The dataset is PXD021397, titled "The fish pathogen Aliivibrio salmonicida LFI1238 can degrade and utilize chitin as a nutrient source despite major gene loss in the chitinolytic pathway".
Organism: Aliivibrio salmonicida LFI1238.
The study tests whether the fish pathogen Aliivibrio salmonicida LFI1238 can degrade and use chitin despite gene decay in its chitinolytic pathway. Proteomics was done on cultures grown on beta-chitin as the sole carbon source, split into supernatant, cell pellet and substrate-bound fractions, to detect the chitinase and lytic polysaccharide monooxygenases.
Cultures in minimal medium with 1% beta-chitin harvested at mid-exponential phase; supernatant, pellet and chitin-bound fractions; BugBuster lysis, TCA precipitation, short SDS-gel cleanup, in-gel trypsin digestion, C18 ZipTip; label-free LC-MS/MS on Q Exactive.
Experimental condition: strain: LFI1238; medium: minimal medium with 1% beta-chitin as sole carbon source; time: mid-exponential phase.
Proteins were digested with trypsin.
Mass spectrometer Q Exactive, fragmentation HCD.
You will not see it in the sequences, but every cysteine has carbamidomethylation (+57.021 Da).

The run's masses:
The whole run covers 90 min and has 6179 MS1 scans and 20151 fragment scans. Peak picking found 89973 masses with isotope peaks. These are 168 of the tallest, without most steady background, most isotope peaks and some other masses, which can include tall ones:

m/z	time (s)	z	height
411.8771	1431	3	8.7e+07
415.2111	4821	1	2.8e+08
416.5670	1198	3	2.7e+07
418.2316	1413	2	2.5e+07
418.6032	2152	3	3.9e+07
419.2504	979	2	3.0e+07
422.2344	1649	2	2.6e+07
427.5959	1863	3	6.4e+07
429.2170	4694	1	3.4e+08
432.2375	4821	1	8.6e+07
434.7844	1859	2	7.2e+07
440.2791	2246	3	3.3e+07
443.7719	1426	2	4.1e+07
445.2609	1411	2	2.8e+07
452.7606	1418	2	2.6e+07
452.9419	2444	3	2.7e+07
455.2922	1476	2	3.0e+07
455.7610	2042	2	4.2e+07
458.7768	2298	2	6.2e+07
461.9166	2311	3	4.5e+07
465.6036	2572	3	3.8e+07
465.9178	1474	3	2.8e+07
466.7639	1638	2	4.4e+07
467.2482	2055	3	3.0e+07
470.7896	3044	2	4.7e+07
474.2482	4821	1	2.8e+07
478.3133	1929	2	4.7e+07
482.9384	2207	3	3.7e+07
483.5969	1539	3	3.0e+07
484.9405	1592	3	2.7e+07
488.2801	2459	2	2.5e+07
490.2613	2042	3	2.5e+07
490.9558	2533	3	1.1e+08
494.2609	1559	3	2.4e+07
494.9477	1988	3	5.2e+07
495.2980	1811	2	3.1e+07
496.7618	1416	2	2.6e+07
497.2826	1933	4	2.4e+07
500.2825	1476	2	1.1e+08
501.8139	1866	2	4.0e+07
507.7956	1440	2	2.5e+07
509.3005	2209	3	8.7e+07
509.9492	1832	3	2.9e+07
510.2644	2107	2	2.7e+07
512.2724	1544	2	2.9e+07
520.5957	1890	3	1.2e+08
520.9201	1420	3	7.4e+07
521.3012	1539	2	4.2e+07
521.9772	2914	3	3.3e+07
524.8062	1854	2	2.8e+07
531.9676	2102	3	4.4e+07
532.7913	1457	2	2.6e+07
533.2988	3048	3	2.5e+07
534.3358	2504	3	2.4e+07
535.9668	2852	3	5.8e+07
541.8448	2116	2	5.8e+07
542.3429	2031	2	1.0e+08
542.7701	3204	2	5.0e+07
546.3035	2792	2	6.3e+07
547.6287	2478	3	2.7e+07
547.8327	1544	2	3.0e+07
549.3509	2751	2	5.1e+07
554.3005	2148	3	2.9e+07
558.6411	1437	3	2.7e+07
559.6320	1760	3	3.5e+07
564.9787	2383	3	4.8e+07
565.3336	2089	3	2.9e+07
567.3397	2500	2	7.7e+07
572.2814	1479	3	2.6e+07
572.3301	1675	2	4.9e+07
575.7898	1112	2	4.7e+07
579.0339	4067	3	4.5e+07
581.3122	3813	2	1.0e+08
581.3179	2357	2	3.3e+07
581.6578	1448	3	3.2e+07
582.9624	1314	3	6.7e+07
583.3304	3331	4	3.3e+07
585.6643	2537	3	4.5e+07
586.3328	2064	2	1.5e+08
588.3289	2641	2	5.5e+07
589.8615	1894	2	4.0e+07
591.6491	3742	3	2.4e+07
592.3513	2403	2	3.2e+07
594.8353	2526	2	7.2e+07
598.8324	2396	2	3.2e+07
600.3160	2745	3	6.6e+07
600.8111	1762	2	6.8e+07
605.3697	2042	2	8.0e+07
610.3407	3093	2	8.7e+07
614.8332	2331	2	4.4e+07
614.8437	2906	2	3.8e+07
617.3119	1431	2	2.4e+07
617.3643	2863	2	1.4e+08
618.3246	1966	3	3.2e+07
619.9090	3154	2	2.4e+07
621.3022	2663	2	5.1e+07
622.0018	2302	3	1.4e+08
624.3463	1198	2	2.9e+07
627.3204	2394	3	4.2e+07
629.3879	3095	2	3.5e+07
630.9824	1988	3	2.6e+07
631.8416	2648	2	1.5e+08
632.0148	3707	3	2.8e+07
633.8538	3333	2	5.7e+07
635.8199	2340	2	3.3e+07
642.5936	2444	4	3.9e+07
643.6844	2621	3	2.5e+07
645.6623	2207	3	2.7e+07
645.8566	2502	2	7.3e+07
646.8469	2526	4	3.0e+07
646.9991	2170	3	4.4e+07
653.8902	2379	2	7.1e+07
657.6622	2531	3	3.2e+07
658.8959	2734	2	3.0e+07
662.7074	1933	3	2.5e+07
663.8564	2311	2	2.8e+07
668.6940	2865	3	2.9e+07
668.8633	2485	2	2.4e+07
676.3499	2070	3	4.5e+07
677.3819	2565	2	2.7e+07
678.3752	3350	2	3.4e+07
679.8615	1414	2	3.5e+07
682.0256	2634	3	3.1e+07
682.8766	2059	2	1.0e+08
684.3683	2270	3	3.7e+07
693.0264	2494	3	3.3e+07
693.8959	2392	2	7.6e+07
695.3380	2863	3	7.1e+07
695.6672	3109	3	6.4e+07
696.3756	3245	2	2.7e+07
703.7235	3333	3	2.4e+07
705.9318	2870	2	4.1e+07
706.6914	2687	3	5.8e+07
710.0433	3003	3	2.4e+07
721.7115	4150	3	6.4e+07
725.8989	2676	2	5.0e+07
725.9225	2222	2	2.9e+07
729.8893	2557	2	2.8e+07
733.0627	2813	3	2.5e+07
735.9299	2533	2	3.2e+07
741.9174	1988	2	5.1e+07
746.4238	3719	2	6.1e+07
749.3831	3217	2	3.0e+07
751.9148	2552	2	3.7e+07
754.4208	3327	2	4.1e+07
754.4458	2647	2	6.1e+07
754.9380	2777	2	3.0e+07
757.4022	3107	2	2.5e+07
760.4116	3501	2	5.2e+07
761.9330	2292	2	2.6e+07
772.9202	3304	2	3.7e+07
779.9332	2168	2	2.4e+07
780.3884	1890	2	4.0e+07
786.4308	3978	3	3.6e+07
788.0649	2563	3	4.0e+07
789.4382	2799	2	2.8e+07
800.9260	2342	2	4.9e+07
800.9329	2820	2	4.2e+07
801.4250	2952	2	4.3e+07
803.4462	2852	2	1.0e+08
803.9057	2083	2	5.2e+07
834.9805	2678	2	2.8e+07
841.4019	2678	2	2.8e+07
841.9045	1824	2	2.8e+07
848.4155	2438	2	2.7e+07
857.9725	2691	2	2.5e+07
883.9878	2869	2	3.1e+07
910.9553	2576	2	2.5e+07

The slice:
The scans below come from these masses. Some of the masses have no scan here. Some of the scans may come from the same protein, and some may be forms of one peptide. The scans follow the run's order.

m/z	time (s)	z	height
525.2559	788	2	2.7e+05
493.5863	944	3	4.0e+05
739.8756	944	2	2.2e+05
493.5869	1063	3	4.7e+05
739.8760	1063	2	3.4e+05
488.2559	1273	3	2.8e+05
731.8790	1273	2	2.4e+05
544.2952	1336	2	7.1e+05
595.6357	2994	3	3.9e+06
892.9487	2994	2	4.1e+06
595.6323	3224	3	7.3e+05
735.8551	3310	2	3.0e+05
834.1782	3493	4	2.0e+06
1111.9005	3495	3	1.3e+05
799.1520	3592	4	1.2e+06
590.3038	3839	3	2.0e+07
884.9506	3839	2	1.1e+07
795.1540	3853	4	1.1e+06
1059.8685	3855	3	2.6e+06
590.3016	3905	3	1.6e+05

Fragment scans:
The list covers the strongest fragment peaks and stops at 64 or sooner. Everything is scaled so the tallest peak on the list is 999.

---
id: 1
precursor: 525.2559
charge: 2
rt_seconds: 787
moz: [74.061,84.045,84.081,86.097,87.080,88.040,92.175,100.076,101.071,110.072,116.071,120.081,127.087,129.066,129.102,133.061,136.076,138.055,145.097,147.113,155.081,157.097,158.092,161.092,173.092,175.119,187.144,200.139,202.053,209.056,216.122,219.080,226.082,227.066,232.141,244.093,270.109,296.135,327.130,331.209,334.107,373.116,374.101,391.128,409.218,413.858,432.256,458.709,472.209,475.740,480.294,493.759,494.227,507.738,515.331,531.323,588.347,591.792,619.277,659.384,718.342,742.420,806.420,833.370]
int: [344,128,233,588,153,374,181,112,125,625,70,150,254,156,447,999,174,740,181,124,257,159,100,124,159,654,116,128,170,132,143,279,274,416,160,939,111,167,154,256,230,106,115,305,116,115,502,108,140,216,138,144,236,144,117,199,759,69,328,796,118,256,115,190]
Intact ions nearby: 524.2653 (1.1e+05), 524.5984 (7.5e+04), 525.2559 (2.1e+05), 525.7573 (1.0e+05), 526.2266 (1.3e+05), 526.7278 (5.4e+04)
Hits:
  DQM(+15.99)AGVTGVR [secure]
Explained peaks: 175.119 [y1 +R] | 331.209 [y3 +GV] | 432.256 [y4 +T] | 531.323 [y5 +V] | 588.347 [y6 +G] | 659.384 [y7 +A] | 806.420 [y8 +M(+15.99)] | 244.093 [b2 +DQ] | 391.128 [b3 +M(+15.99)] | 158.092 [y1-NH3] | 742.420 [y8-CH4SO] | 226.082 [b2-H2O] | 227.066 [b2-NH3] | 327.130 [b3-CH4SO] | 373.116 [b3-H2O] | 374.101 [b3-NH3] | 88.040 [a1] | 74.061 [T immonium] | 84.045 [Q-NH3 immonium] | 101.071 [Q immonium]
Probable co-eluting peptide: AM(+15.99)DVFCHR, charge 2, m/z 526.23; its peaks: 219.080 [b2] | 334.107 [b3] | 472.209 [y3] | 619.277 [y4] | 718.342 [y5] | 833.370 [y6]

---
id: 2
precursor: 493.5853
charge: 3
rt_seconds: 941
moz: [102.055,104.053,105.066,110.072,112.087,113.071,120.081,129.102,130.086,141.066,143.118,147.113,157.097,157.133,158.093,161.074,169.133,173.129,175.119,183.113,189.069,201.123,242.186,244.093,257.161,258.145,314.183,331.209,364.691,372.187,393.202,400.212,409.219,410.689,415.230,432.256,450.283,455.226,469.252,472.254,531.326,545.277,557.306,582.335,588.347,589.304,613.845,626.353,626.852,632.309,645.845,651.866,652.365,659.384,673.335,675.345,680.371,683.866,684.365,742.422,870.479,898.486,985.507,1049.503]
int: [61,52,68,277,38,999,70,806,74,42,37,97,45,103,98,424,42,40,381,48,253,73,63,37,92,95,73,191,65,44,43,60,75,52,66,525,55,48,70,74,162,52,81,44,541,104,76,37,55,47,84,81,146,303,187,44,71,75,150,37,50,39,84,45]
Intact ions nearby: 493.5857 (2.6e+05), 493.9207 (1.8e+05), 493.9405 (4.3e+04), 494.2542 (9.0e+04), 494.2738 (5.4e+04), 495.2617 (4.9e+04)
Relative to scan 1, this peptide measures about 429.24 Da heavier. The peaks in common include scan 1's y1, y3, y4, y5, y6 and y7. Moved by the same mass: that scan's b2 to 673.335 (b6 here).
Hits:
  GMIKDQM(+15.99)AGVTGVR [secure]
Explained peaks: 175.119 [y1 +R] | 331.209 [y3 +GV] | 432.256 [y4 +T] | 531.326 [y5 +V] | 588.347 [y6 +G] | 659.384 [y7 +A] | 1049.503 [y10 +DQM(+15.99)] | 589.304 [y11++ +K] | 393.202 [y11+++] | 645.845 [y12++ +I] | 189.069 [b2 +GM] | 545.277 [b5 +IKD] | 673.335 [b6 +Q] | 410.689 [b7++ +M(+15.99)] | 158.093 [y1-NH3] | 257.161 [y2-NH3] | 314.183 [y3-NH3] | 415.230 [y4-NH3] | 742.422 [y8-CH4SO] | 870.479 [y9-CH4SO] | 985.507 [y10-CH4SO] | 557.306 [y11-CH4SO++] | 613.845 [y12-CH4SO++] | 161.074 [a2] | 472.254 [precursor-CH4SO+++] | 129.102 [internal GV-CO] | 157.097 [internal GV] | 173.129 [internal VT-CO] | 183.113 [internal VT-H2O] | 201.123 [internal VT] | 242.186 [internal IK] | 244.093 [internal DQ] | 258.145 [internal GVT] | 372.187 [internal KDQ] | 104.053 [M immonium] | 112.087 [R-NH3 immonium]

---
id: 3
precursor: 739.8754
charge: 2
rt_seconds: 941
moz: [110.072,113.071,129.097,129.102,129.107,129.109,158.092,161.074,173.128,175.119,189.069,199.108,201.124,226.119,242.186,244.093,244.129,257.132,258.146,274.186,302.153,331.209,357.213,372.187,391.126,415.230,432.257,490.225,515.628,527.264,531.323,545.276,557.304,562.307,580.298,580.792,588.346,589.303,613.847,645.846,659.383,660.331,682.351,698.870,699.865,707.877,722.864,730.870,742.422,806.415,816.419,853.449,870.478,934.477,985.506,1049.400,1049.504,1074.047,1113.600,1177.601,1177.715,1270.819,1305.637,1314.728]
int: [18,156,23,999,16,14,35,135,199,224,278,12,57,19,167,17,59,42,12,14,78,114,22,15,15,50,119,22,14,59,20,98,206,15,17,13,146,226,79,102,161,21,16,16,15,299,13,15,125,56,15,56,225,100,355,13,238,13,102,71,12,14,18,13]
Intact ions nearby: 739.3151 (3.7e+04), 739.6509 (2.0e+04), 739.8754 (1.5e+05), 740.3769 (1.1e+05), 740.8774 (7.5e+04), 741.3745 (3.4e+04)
The same neutral mass as scan 2, in a different charge state and at about the same time. The peaks in common include scan 2's y3, y4, y5, y6, y7, y10, y11++ and y12++.
Hits:
  GMIKDQM(+15.99)AGVTGVR [secure]
Explained peaks: 175.119 [y1 +R] | 274.186 [y2 +V] | 331.209 [y3 +G] | 432.257 [y4 +T] | 531.323 [y5 +V] | 588.346 [y6 +G] | 659.383 [y7 +A] | 806.415 [y8 +M(+15.99)] | 934.477 [y9 +Q] | 1049.504 [y10 +D] | 1177.601 [y11 +K] | 589.303 [y11++] | 645.846 [y12++ +I] | 189.069 [b2 +GM] | 302.153 [b3 +I] | 545.276 [b5 +KD] | 158.092 [y1-NH3] | 415.230 [y4-NH3] | 742.422 [y8-CH4SO] | 870.478 [y9-CH4SO] | 985.506 [y10-CH4SO] | 1113.600 [y11-CH4SO] | 557.304 [y11-CH4SO++] | 580.298 [y11-H2O++] | 580.792 [y11-NH3++] | 613.847 [y12-CH4SO++] | 527.264 [b5-H2O] | 161.074 [a2] | 707.877 [precursor-CH4SO++] | 730.870 [precursor-H2O++] | 173.128 [internal VT-CO] | 201.124 [internal VT] | 242.186 [internal IK] | 244.093 [internal DQ] | 244.129 [internal KD] | 258.146 [internal GVT] | 357.213 [internal IKD] | 372.187 [internal KDQ] | 391.126 [internal DQM(+15.99)]

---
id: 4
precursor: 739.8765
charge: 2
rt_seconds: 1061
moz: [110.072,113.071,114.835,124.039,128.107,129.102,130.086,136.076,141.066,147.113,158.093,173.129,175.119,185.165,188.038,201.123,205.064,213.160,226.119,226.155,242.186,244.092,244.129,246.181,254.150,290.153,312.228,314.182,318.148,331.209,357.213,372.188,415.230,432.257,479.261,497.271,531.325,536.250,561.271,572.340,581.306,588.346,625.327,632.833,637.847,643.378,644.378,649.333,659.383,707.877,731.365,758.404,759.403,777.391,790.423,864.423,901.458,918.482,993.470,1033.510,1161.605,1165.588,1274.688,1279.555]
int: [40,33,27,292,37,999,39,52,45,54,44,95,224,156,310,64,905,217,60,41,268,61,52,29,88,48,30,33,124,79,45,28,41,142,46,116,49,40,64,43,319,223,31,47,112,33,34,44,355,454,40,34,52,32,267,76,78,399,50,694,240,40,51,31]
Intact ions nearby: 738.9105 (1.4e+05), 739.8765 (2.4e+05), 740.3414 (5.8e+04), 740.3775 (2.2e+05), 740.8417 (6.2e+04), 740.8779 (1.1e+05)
Same precursor as scan 3, but 2 min later. A modification may sit on another residue here, which would move the fragments between the two sites. The peaks in common include that scan's y1, y3, y4, y5, y6 and y7.
Hits:
  GM(+15.99)IKDQMAGVTGVR [secure]
Explained peaks: 175.119 [y1 +R] | 331.209 [y3 +GV] | 432.257 [y4 +T] | 531.325 [y5 +V] | 588.346 [y6 +G] | 659.383 [y7 +A] | 790.423 [y8 +M] | 918.482 [y9 +Q] | 1033.510 [y10 +D] | 1161.605 [y11 +K] | 581.306 [y11++] | 1274.688 [y12 +I] | 637.847 [y12++] | 205.064 [b2 +GM(+15.99)] | 318.148 [b3 +I] | 561.271 [b5 +KD] | 158.093 [y1-NH3] | 314.182 [y3-NH3] | 415.230 [y4-NH3] | 901.458 [y9-NH3] | 141.066 [b2-CH4SO] | 254.150 [b3-CH4SO] | 497.271 [b5-CH4SO] | 625.327 [b6-CH4SO] | 290.153 [a3] | 707.877 [precursor-CH4SO++] | 731.365 [precursor-NH3++] | 173.129 [internal VT-CO] | 201.123 [internal VT] | 242.186 [internal IK] | 244.092 [internal DQ] | 244.129 [internal KD] | 357.213 [internal IKD] | 372.188 [internal KDQ]
Probable co-eluting peptide: LVVYDKDAPAGTVK, charge 2, m/z 738.41; its peaks: 147.113 [y1] | 213.160 [b2] | 246.181 [y2] | 312.228 [b3] | 572.340 [y6] | 643.378 [y7] | 758.404 [y8]

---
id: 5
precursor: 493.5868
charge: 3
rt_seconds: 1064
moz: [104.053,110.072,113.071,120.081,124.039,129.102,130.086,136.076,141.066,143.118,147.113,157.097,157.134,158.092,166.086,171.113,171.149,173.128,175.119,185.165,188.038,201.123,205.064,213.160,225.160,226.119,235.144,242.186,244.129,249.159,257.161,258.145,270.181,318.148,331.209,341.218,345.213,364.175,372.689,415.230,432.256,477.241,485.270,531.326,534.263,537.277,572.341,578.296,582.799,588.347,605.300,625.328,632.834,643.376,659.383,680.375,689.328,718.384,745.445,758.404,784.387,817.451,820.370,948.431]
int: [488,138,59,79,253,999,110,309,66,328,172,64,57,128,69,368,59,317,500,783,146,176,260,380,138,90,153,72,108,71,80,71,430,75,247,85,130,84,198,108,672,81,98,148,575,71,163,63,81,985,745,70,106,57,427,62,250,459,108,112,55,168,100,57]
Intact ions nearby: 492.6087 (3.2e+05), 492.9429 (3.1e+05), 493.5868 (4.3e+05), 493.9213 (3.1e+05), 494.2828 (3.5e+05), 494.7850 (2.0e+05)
The same neutral mass as scan 4, in a different charge state and at about the same time. Shared peaks include that scan's b2, b3, y1, y3, y4, y5, y6 and y7.
Hits:
  GM(+15.99)IKDQMAGVTGVR [secure]
Explained peaks: 175.119 [y1 +R] | 331.209 [y3 +GV] | 432.256 [y4 +T] | 531.326 [y5 +V] | 588.347 [y6 +G] | 659.383 [y7 +A] | 205.064 [b2 +GM(+15.99)] | 318.148 [b3 +I] | 689.328 [b6 +KDQ] | 820.370 [b7 +M] | 948.431 [b9 +AG] | 158.092 [y1-NH3] | 257.161 [y2-NH3] | 415.230 [y4-NH3] | 141.066 [b2-CH4SO] | 625.328 [b6-CH4SO] | 258.145 [internal GVT] | 485.270 [internal IKDQ] | 104.053 [M immonium]

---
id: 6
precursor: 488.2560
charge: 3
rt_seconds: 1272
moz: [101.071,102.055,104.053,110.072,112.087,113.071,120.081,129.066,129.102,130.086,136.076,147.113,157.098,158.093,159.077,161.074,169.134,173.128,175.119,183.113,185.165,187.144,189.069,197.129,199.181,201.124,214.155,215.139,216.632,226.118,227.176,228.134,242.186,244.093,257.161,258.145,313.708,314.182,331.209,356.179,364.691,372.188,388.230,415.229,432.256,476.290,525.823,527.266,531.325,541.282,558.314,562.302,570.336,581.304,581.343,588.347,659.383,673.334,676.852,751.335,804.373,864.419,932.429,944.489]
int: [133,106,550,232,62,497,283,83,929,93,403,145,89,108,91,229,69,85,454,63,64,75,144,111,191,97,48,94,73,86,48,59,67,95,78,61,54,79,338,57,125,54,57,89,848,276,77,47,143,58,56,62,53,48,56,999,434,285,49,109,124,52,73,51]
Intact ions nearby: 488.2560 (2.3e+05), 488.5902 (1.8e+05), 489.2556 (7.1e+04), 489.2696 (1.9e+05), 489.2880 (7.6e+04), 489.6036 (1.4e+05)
Against scan 2, this peptide measures about 15.99 Da lighter. Shared peaks include scan 2's b2, b6, y1, y3, y4, y5, y6 and y7. Moved by the same mass, divided by the ion's charge: that scan's y11++ to 581.304.
Hits:
  GMIKDQMAGVTGVR [secure]
Explained peaks: 175.119 [y1 +R] | 331.209 [y3 +GV] | 432.256 [y4 +T] | 216.632 [y4++] | 531.325 [y5 +V] | 588.347 [y6 +G] | 659.383 [y7 +A] | 581.304 [y11++] | 189.069 [b2 +GM] | 673.334 [b6] | 804.373 [b7 +M] | 932.429 [b9 +AG] | 158.093 [y1-NH3] | 257.161 [y2-NH3] | 314.182 [y3-NH3] | 415.229 [y4-NH3] | 570.336 [y6-H2O] | 527.266 [b5-H2O] | 161.074 [a2] | 129.066 [internal AG] | 129.102 [internal GV-CO] | 157.098 [internal GV] | 159.077 [internal TG] | 173.128 [internal VT-CO] | 183.113 [internal VT-H2O] | 201.124 [internal VT] | 228.134 [internal AGV] | 242.186 [internal IK] | 244.093 [internal DQ] | 258.145 [internal GVT] | 372.188 [internal KDQ] | 101.071 [Q immonium] | 104.053 [M immonium] | 112.087 [R-NH3 immonium]

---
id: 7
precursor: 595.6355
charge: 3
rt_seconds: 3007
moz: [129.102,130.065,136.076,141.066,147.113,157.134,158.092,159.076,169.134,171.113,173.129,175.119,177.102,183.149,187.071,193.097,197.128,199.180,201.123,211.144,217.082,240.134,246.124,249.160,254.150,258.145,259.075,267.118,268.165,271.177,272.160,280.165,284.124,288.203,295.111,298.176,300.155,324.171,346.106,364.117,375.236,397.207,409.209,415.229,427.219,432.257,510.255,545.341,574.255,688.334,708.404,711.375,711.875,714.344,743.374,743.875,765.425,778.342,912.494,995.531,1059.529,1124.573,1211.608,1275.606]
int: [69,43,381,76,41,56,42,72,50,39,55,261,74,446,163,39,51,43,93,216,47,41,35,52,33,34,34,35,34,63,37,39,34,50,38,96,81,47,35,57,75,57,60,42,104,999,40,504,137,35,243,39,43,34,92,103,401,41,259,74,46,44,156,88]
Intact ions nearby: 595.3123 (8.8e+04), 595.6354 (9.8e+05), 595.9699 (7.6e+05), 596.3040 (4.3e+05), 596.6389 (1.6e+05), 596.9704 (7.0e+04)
Hits:
  ADIPLSEM(+15.99)FGYIGSLR [secure]
Explained peaks: 175.119 [y1 +R] | 288.203 [y2 +L] | 375.236 [y3 +S] | 432.257 [y4 +G] | 545.341 [y5 +I] | 708.404 [y6 +Y] | 765.425 [y7 +G] | 912.494 [y8 +F] | 1059.529 [y9 +M(+15.99)] | 1275.606 [y11 +SE] | 743.374 [y13++ +PL] | 187.071 [b2 +AD] | 300.155 [b3 +I] | 397.207 [b4 +P] | 158.092 [y1-NH3] | 271.177 [y2-NH3] | 415.229 [y4-NH3] | 995.531 [y9-CH4SO] | 1124.573 [y10-CH4SO] | 1211.608 [y11-CH4SO] | 711.375 [y13-CH4SO++] | 159.076 [a2] | 272.160 [a3] | 171.113 [internal IG] | 173.129 [internal LS-CO] | 183.149 [internal IP-CO] | 201.123 [internal LS] | 211.144 [internal IP] | 217.082 [internal SE] | 240.134 [internal IGS-H2O] | 258.145 [internal IGS] | 267.118 [internal M(+15.99)F-CO] | 280.165 [internal PLS-H2O] | 295.111 [internal M(+15.99)F] | 298.176 [internal PLS] | 346.106 [internal SEM(+15.99)-H2O] | 364.117 [internal SEM(+15.99)] | 427.219 [internal PLSE] | 574.255 [internal PLSEM(+15.99)] | 136.076 [Y immonium] | 711.875 [y13-CH4SO++ M+1] | 743.875 [y13++ M+1]

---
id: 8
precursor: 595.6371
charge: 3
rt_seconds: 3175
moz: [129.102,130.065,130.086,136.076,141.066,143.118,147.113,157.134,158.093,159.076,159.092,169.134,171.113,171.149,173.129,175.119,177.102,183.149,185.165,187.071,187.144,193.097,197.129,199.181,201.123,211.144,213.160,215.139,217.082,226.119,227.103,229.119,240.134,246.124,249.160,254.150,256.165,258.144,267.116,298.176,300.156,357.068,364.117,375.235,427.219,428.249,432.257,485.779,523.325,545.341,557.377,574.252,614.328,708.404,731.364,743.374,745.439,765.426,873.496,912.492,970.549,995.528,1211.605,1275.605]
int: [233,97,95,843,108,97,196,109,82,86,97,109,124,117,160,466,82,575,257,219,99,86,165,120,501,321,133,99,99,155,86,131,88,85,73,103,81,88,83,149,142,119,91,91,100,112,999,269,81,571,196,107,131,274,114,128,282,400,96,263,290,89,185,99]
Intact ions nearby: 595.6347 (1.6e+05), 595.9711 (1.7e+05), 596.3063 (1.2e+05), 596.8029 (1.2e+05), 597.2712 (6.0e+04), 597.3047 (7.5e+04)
Same precursor as scan 7, but 3 min later. The peaks in common include scan 7's y3, y4, y5, y6, y7, y8, y11 and y13++.
Hits:
  ADIPLSEM(+15.99)FGYIGSLR [secure]
Explained peaks: 175.119 [y1 +R] | 375.235 [y3 +SL] | 432.257 [y4 +G] | 545.341 [y5 +I] | 708.404 [y6 +Y] | 765.426 [y7 +G] | 912.492 [y8 +F] | 1275.605 [y11 +SEM(+15.99)] | 743.374 [y13++ +PL] | 187.071 [b2 +AD] | 300.156 [b3 +I] | 158.093 [y1-NH3] | 995.528 [y9-CH4SO] | 1211.605 [y11-CH4SO] | 159.076 [a2] | 240.134 [internal IGS-H2O] | 258.144 [internal IGS] | 298.176 [internal PLS] | 364.117 [internal SEM(+15.99)] | 427.219 [internal PLSE] | 574.252 [internal PLSEM(+15.99)] | 136.076 [Y immonium]

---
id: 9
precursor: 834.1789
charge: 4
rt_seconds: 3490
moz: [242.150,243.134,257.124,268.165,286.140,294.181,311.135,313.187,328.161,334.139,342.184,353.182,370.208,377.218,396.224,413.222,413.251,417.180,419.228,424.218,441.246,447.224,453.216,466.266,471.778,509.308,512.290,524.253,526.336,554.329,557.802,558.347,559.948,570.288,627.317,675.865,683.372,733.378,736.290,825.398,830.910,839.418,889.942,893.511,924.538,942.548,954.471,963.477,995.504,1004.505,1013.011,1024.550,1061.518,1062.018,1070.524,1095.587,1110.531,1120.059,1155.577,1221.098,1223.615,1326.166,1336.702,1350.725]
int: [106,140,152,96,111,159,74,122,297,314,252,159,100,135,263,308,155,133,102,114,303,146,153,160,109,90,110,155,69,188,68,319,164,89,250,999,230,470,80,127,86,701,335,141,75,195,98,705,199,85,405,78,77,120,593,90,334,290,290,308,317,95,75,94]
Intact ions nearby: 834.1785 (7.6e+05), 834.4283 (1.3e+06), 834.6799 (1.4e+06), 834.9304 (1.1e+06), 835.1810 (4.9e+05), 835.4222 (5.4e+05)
Hits:
  AGAQLLEPIMAVDVFTPDDHVGDVIGDLNRR [secure]
Explained peaks: 558.347 [y4] | 942.548 [y8] | 471.778 [y8++] | 557.802 [y10++ +GD] | 1350.725 [y12 +HV] | 675.865 [y12++] | 733.378 [y13++ +D] | 839.418 [y15++ +PD] | 559.948 [y15+++] | 889.942 [y16++ +T] | 963.477 [y17++ +F] | 1013.011 [y18++ +V] | 1070.524 [y19++ +D] | 1120.059 [y20++ +V] | 1155.577 [y21++ +A] | 1221.098 [y22++ +M] | 1326.166 [y24++ +PI] | 328.161 [b4] | 441.246 [b5 +L] | 554.329 [b6 +L] | 683.372 [b7 +E] | 893.511 [b9 +PI] | 1024.550 [b10 +M] | 1095.587 [b11 +A] | 924.538 [y8-H2O] | 830.910 [y15-NH3++] | 954.471 [y17-H2O++] | 1004.505 [y18-NH3++] | 1061.518 [y19-H2O++] | 1062.018 [y19-NH3++] | 311.135 [b4-NH3] | 424.218 [b5-NH3] | 413.251 [a5] | 526.336 [a6] | 242.150 [internal QL] | 243.134 [internal LE] | 257.124 [internal GAQ] | 286.140 [internal AVD] | 313.187 [internal AQL] | 342.184 [internal PIM] | 370.208 [internal GAQL] | 413.222 [internal PIMA] | 417.180 [internal MAVD] | 512.290 [internal PIMAV] | 627.317 [internal PIMAVD]

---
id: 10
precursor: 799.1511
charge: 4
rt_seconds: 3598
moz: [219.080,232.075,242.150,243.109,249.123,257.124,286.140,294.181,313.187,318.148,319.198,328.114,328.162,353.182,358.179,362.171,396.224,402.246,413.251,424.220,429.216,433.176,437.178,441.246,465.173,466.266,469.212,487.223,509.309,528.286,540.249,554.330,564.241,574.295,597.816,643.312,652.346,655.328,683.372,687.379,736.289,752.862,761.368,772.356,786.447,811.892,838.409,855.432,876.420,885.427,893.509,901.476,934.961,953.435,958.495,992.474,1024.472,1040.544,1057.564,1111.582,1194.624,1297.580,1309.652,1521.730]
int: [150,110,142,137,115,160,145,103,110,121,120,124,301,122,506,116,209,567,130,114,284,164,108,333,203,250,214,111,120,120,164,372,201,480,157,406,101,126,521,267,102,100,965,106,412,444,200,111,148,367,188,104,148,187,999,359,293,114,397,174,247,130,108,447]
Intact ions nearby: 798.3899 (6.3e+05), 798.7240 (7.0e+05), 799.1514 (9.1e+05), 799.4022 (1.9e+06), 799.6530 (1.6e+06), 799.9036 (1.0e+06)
Relative to scan 9, the neutral mass is about 140.11 Da lighter. Shared peaks include that scan's b4, b5, b6, b7 and b9.
Hits:
  AGAQLLEPIM(+15.99)AVDVFTPDDHVGDVIGDLNR [secure]
Explained peaks: 402.246 [y3 +LNR] | 574.295 [y5 +GD] | 687.379 [y6 +I] | 786.447 [y7 +V] | 901.476 [y8 +D] | 958.495 [y9 +G] | 1057.564 [y10 +V] | 1194.624 [y11 +H] | 597.816 [y11++] | 1309.652 [y12 +D] | 655.328 [y12++] | 1521.730 [y14 +PD] | 761.368 [y14++] | 811.892 [y15++ +T] | 885.427 [y16++ +F] | 934.961 [y17++ +V] | 992.474 [y18++ +D] | 328.162 [b4] | 441.246 [b5 +L] | 554.330 [b6 +L] | 683.372 [b7 +E] | 893.509 [b9 +PI] | 1040.544 [b10 +M(+15.99)] | 1111.582 [b11 +A] | 752.862 [y14-NH3++] | 876.420 [y16-H2O++] | 424.220 [b5-NH3] | 413.251 [a5] | 219.080 [internal M(+15.99)A] | 242.150 [internal QL] | 249.123 [internal FT] | 257.124 [internal GAQ] | 286.140 [internal AVD] | 313.187 [internal AQL] | 318.148 [internal M(+15.99)AV] | 328.114 [internal PDD] | 358.179 [internal PIM(+15.99)] | 362.171 [internal DVF] | 429.216 [internal PIM(+15.99)A] | 433.176 [internal M(+15.99)AVD] | 465.173 [internal PDDH] | 487.223 [internal EPIM(+15.99)] | 528.286 [internal PIM(+15.99)AV] | 564.241 [internal PDDHV] | 643.312 [internal PIM(+15.99)AVD]
Probable co-eluting peptide: AGNVSAQQVIQSWADADWFTAK, charge 3, m/z 798.39; its peaks: 243.109 [b3] | 319.198 [y3] | 466.266 [y4] | 652.346 [y5] | 838.409 [y7] | 855.432 [b9] | 953.435 [y8] | 1024.472 [y9] | 1297.580 [y11]

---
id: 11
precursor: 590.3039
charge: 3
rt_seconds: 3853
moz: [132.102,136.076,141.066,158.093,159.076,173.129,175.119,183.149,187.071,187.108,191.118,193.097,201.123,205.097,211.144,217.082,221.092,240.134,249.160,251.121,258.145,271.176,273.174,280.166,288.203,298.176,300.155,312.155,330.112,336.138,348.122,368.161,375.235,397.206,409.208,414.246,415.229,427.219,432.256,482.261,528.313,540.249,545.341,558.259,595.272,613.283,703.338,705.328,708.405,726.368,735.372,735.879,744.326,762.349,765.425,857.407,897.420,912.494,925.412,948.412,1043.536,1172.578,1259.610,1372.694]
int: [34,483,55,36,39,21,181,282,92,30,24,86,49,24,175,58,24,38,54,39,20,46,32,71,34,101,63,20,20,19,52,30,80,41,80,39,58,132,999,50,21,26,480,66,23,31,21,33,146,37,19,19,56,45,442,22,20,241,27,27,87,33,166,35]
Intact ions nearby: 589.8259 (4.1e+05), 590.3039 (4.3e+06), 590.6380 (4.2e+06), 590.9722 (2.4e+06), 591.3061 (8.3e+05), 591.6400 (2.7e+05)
Relative to scan 7, this peptide measures about 15.99 Da lighter. The peaks in common include that scan's y1, y2, y3, y4, y5, y6, y7 and y8. Shifted by that mass, divided by the ion's charge: scan 7's y9 to 1043.536, y11 to 1259.610, y13++ to 735.372.
Hits:
  ADIPLSEMFGYIGSLR [secure]
Explained peaks: 175.119 [y1 +R] | 288.203 [y2 +L] | 375.235 [y3 +S] | 432.256 [y4 +G] | 545.341 [y5 +I] | 273.174 [y5++] | 708.405 [y6 +Y] | 765.425 [y7 +G] | 912.494 [y8 +F] | 1043.536 [y9 +M] | 1172.578 [y10 +E] | 1259.610 [y11 +S] | 1372.694 [y12 +L] | 735.372 [y13++ +P] | 187.071 [b2 +AD] | 300.155 [b3 +I] | 397.206 [b4 +P] | 726.368 [b7 +LSE] | 857.407 [b8 +M] | 158.093 [y1-NH3] | 271.176 [y2-NH3] | 414.246 [y4-H2O] | 415.229 [y4-NH3] | 528.313 [y5-NH3] | 159.076 [a2] | 173.129 [internal LS-CO] | 183.149 [internal IP-CO] | 193.097 [internal GY-CO] | 201.123 [internal LS] | 205.097 [internal FG] | 211.144 [internal IP] | 217.082 [internal SE] | 221.092 [internal GY] | 240.134 [internal IGS-H2O] | 258.145 [internal IGS] | 280.166 [internal PLS-H2O] | 298.176 [internal PLS] | 330.112 [internal SEM-H2O] | 336.138 [internal MFG] | 348.122 [internal SEM] | 368.161 [internal FGY] | 427.219 [internal PLSE] | 558.259 [internal PLSEM] | 705.328 [internal PLSEMF] | 136.076 [Y immonium] | 735.879 [y13++ M+1]

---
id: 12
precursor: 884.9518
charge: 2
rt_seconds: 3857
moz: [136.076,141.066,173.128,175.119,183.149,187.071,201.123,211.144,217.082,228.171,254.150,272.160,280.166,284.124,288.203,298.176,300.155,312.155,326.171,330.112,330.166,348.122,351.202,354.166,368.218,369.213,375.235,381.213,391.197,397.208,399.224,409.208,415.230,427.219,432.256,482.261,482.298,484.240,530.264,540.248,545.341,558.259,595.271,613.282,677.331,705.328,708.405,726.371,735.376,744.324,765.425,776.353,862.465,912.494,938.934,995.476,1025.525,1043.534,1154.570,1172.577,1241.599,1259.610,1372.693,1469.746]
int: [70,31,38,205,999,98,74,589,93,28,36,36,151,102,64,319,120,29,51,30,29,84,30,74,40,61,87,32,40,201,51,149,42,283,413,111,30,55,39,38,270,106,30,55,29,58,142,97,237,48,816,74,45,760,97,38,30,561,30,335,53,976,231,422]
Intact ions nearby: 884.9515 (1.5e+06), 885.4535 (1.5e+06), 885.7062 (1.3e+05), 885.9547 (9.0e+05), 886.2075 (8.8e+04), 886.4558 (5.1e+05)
The same neutral mass as scan 11, in a different charge state and at about the same time. Recurring here: scan 11's y6, y7, y8, y9, y10, y11, y12 and y13++.
Hits:
  ADIPLSEMFGYIGSLR [secure]
Explained peaks: 175.119 [y1 +R] | 288.203 [y2 +L] | 375.235 [y3 +S] | 432.256 [y4 +G] | 545.341 [y5 +I] | 708.405 [y6 +Y] | 765.425 [y7 +G] | 912.494 [y8 +F] | 1043.534 [y9 +M] | 1172.577 [y10 +E] | 1259.610 [y11 +S] | 1372.693 [y12 +L] | 1469.746 [y13 +P] | 735.376 [y13++] | 187.071 [b2 +AD] | 300.155 [b3 +I] | 397.208 [b4 +P] | 726.371 [b7 +LSE] | 415.230 [y4-NH3] | 1025.525 [y9-H2O] | 1154.570 [y10-H2O] | 1241.599 [y11-H2O] | 272.160 [a3] | 369.213 [a4] | 173.128 [internal LS-CO] | 183.149 [internal IP-CO] | 201.123 [internal LS] | 211.144 [internal IP] | 217.082 [internal SE] | 280.166 [internal PLS-H2O] | 298.176 [internal PLS] | 312.155 [internal LSE-H2O] | 326.171 [internal DIP] | 330.112 [internal SEM-H2O] | 330.166 [internal LSE] | 348.122 [internal SEM] | 391.197 [internal GYIG] | 427.219 [internal PLSE] | 558.259 [internal PLSEM] | 705.328 [internal PLSEMF] | 136.076 [Y immonium]

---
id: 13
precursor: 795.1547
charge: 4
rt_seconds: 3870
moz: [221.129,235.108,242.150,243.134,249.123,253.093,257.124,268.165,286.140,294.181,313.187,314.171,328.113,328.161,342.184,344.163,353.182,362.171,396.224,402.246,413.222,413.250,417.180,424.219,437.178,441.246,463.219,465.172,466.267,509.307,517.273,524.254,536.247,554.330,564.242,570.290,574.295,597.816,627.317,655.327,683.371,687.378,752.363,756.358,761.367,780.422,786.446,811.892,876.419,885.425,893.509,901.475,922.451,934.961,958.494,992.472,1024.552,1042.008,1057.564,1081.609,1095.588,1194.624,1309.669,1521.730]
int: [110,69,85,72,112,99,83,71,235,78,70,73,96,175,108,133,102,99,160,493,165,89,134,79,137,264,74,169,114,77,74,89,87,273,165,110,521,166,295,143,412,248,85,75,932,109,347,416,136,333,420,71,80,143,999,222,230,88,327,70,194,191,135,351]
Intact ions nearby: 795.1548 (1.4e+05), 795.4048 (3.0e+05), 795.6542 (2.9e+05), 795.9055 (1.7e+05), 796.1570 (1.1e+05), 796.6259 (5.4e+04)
Relative to scan 10, this peptide measures about 15.99 Da lighter. Shared peaks include that scan's y11++, y12++, y14, y14++, y15++, y16++, y17++ and y18++. Moved by the same mass: scan 10's b10 to 1024.552, b11 to 1095.588.
Hits:
  AGAQLLEPIMAVDVFTPDDHVGDVIGDLNR [secure]
Explained peaks: 402.246 [y3 +LNR] | 517.273 [y4 +D] | 574.295 [y5 +G] | 687.378 [y6 +I] | 786.446 [y7 +V] | 901.475 [y8 +D] | 958.494 [y9 +G] | 1057.564 [y10 +V] | 1194.624 [y11 +H] | 597.816 [y11++] | 655.327 [y12++ +D] | 1521.730 [y14 +PD] | 761.367 [y14++] | 811.892 [y15++ +T] | 885.425 [y16++ +F] | 934.961 [y17++ +V] | 992.472 [y18++ +D] | 1042.008 [y19++ +V] | 328.161 [b4] | 441.246 [b5 +L] | 554.330 [b6 +L] | 683.371 [b7 +E] | 780.422 [b8 +P] | 893.509 [b9 +I] | 1024.552 [b10 +M] | 1095.588 [b11 +A] | 752.363 [y14-H2O++] | 876.419 [y16-H2O++] | 424.219 [b5-NH3] | 413.250 [a5] | 221.129 [internal FT-CO] | 242.150 [internal QL] | 243.134 [internal LE] | 249.123 [internal FT] | 253.093 [internal DH] | 257.124 [internal GAQ] | 286.140 [internal AVD] | 313.187 [internal AQL] | 314.171 [internal VDV] | 328.113 [internal PDD] | 342.184 [internal PIM] | 362.171 [internal DVF] | 413.222 [internal PIMA] | 417.180 [internal MAVD] | 463.219 [internal DVFT] | 465.172 [internal PDDH] | 564.242 [internal PDDHV] | 627.317 [internal PIMAVD]

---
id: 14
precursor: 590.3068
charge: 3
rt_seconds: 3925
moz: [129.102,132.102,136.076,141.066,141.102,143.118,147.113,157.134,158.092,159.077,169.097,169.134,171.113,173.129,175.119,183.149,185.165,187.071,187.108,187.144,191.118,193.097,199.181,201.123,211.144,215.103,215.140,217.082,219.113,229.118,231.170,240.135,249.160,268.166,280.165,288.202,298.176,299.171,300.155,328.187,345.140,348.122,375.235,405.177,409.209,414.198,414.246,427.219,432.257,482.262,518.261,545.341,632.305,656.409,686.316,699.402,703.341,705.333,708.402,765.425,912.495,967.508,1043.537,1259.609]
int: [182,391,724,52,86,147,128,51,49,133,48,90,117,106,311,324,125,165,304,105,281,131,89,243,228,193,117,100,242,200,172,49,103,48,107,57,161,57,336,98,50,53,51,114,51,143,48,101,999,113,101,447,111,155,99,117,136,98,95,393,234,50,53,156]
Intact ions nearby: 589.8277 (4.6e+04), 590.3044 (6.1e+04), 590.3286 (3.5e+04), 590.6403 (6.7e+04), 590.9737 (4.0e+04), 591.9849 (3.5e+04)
The same precursor as scan 11. Shared peaks include scan 11's y3, y4, y5, y6, y7, y8, y9 and y11.
Hits:
  ADIPLSEMFGYIGSLR [probable]
Explained peaks: 175.119 [y1 +R] | 288.202 [y2 +L] | 375.235 [y3 +S] | 432.257 [y4 +G] | 545.341 [y5 +I] | 708.402 [y6 +Y] | 765.425 [y7 +G] | 912.495 [y8 +F] | 1043.537 [y9 +M] | 1259.609 [y11 +SE] | 187.071 [b2 +AD] | 300.155 [b3 +I] | 158.092 [y1-NH3] | 414.246 [y4-H2O] | 159.077 [a2] | 143.118 [internal IG-CO] | 171.113 [internal IG] | 173.129 [internal LS-CO] | 183.149 [internal IP-CO] | 201.123 [internal LS] | 211.144 [internal IP] | 217.082 [internal SE] | 229.118 [internal DI] | 280.165 [internal PLS-H2O] | 298.176 [internal PLS] | 348.122 [internal SEM] | 427.219 [internal PLSE] | 136.076 [Y immonium]

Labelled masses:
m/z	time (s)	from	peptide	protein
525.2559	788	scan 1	DQM(+15.99)AGVTGVR	fusA
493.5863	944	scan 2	GMIKDQM(+15.99)AGVTGVR	fusA
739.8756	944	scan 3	GMIKDQM(+15.99)AGVTGVR	fusA
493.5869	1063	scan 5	GM(+15.99)IKDQMAGVTGVR	fusA
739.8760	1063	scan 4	GM(+15.99)IKDQMAGVTGVR	fusA
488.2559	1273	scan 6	GMIKDQMAGVTGVR	fusA
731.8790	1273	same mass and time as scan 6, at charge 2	GMIKDQMAGVTGVR	fusA
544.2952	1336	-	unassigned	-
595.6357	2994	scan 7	ADIPLSEM(+15.99)FGYIGSLR	fusA
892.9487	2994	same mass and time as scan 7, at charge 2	ADIPLSEM(+15.99)FGYIGSLR	fusA
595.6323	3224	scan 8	ADIPLSEM(+15.99)FGYIGSLR	fusA
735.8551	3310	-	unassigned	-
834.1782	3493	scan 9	AGAQLLEPIMAVDVFTPDDHVGDVIGDLNRR	fusA
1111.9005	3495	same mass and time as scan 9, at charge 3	AGAQLLEPIMAVDVFTPDDHVGDVIGDLNRR	fusA
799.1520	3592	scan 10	AGAQLLEPIM(+15.99)AVDVFTPDDHVGDVIGDLNR	fusA
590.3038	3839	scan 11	ADIPLSEMFGYIGSLR	fusA
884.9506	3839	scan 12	ADIPLSEMFGYIGSLR	fusA
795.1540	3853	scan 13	AGAQLLEPIMAVDVFTPDDHVGDVIGDLNR	fusA
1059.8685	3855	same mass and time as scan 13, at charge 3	AGAQLLEPIMAVDVFTPDDHVGDVIGDLNR	fusA
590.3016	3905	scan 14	ADIPLSEMFGYIGSLR	fusA

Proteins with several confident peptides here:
- Scans 1, 2, 3, 4, 5, 6, 7, 8, 9, 10, 11, 12, 13 and 14: 5 peptides of Elongation factor G (fusA, B6ENH1). These scans cover residues 593-623, 625-638 and 641-656 of its 694 residues.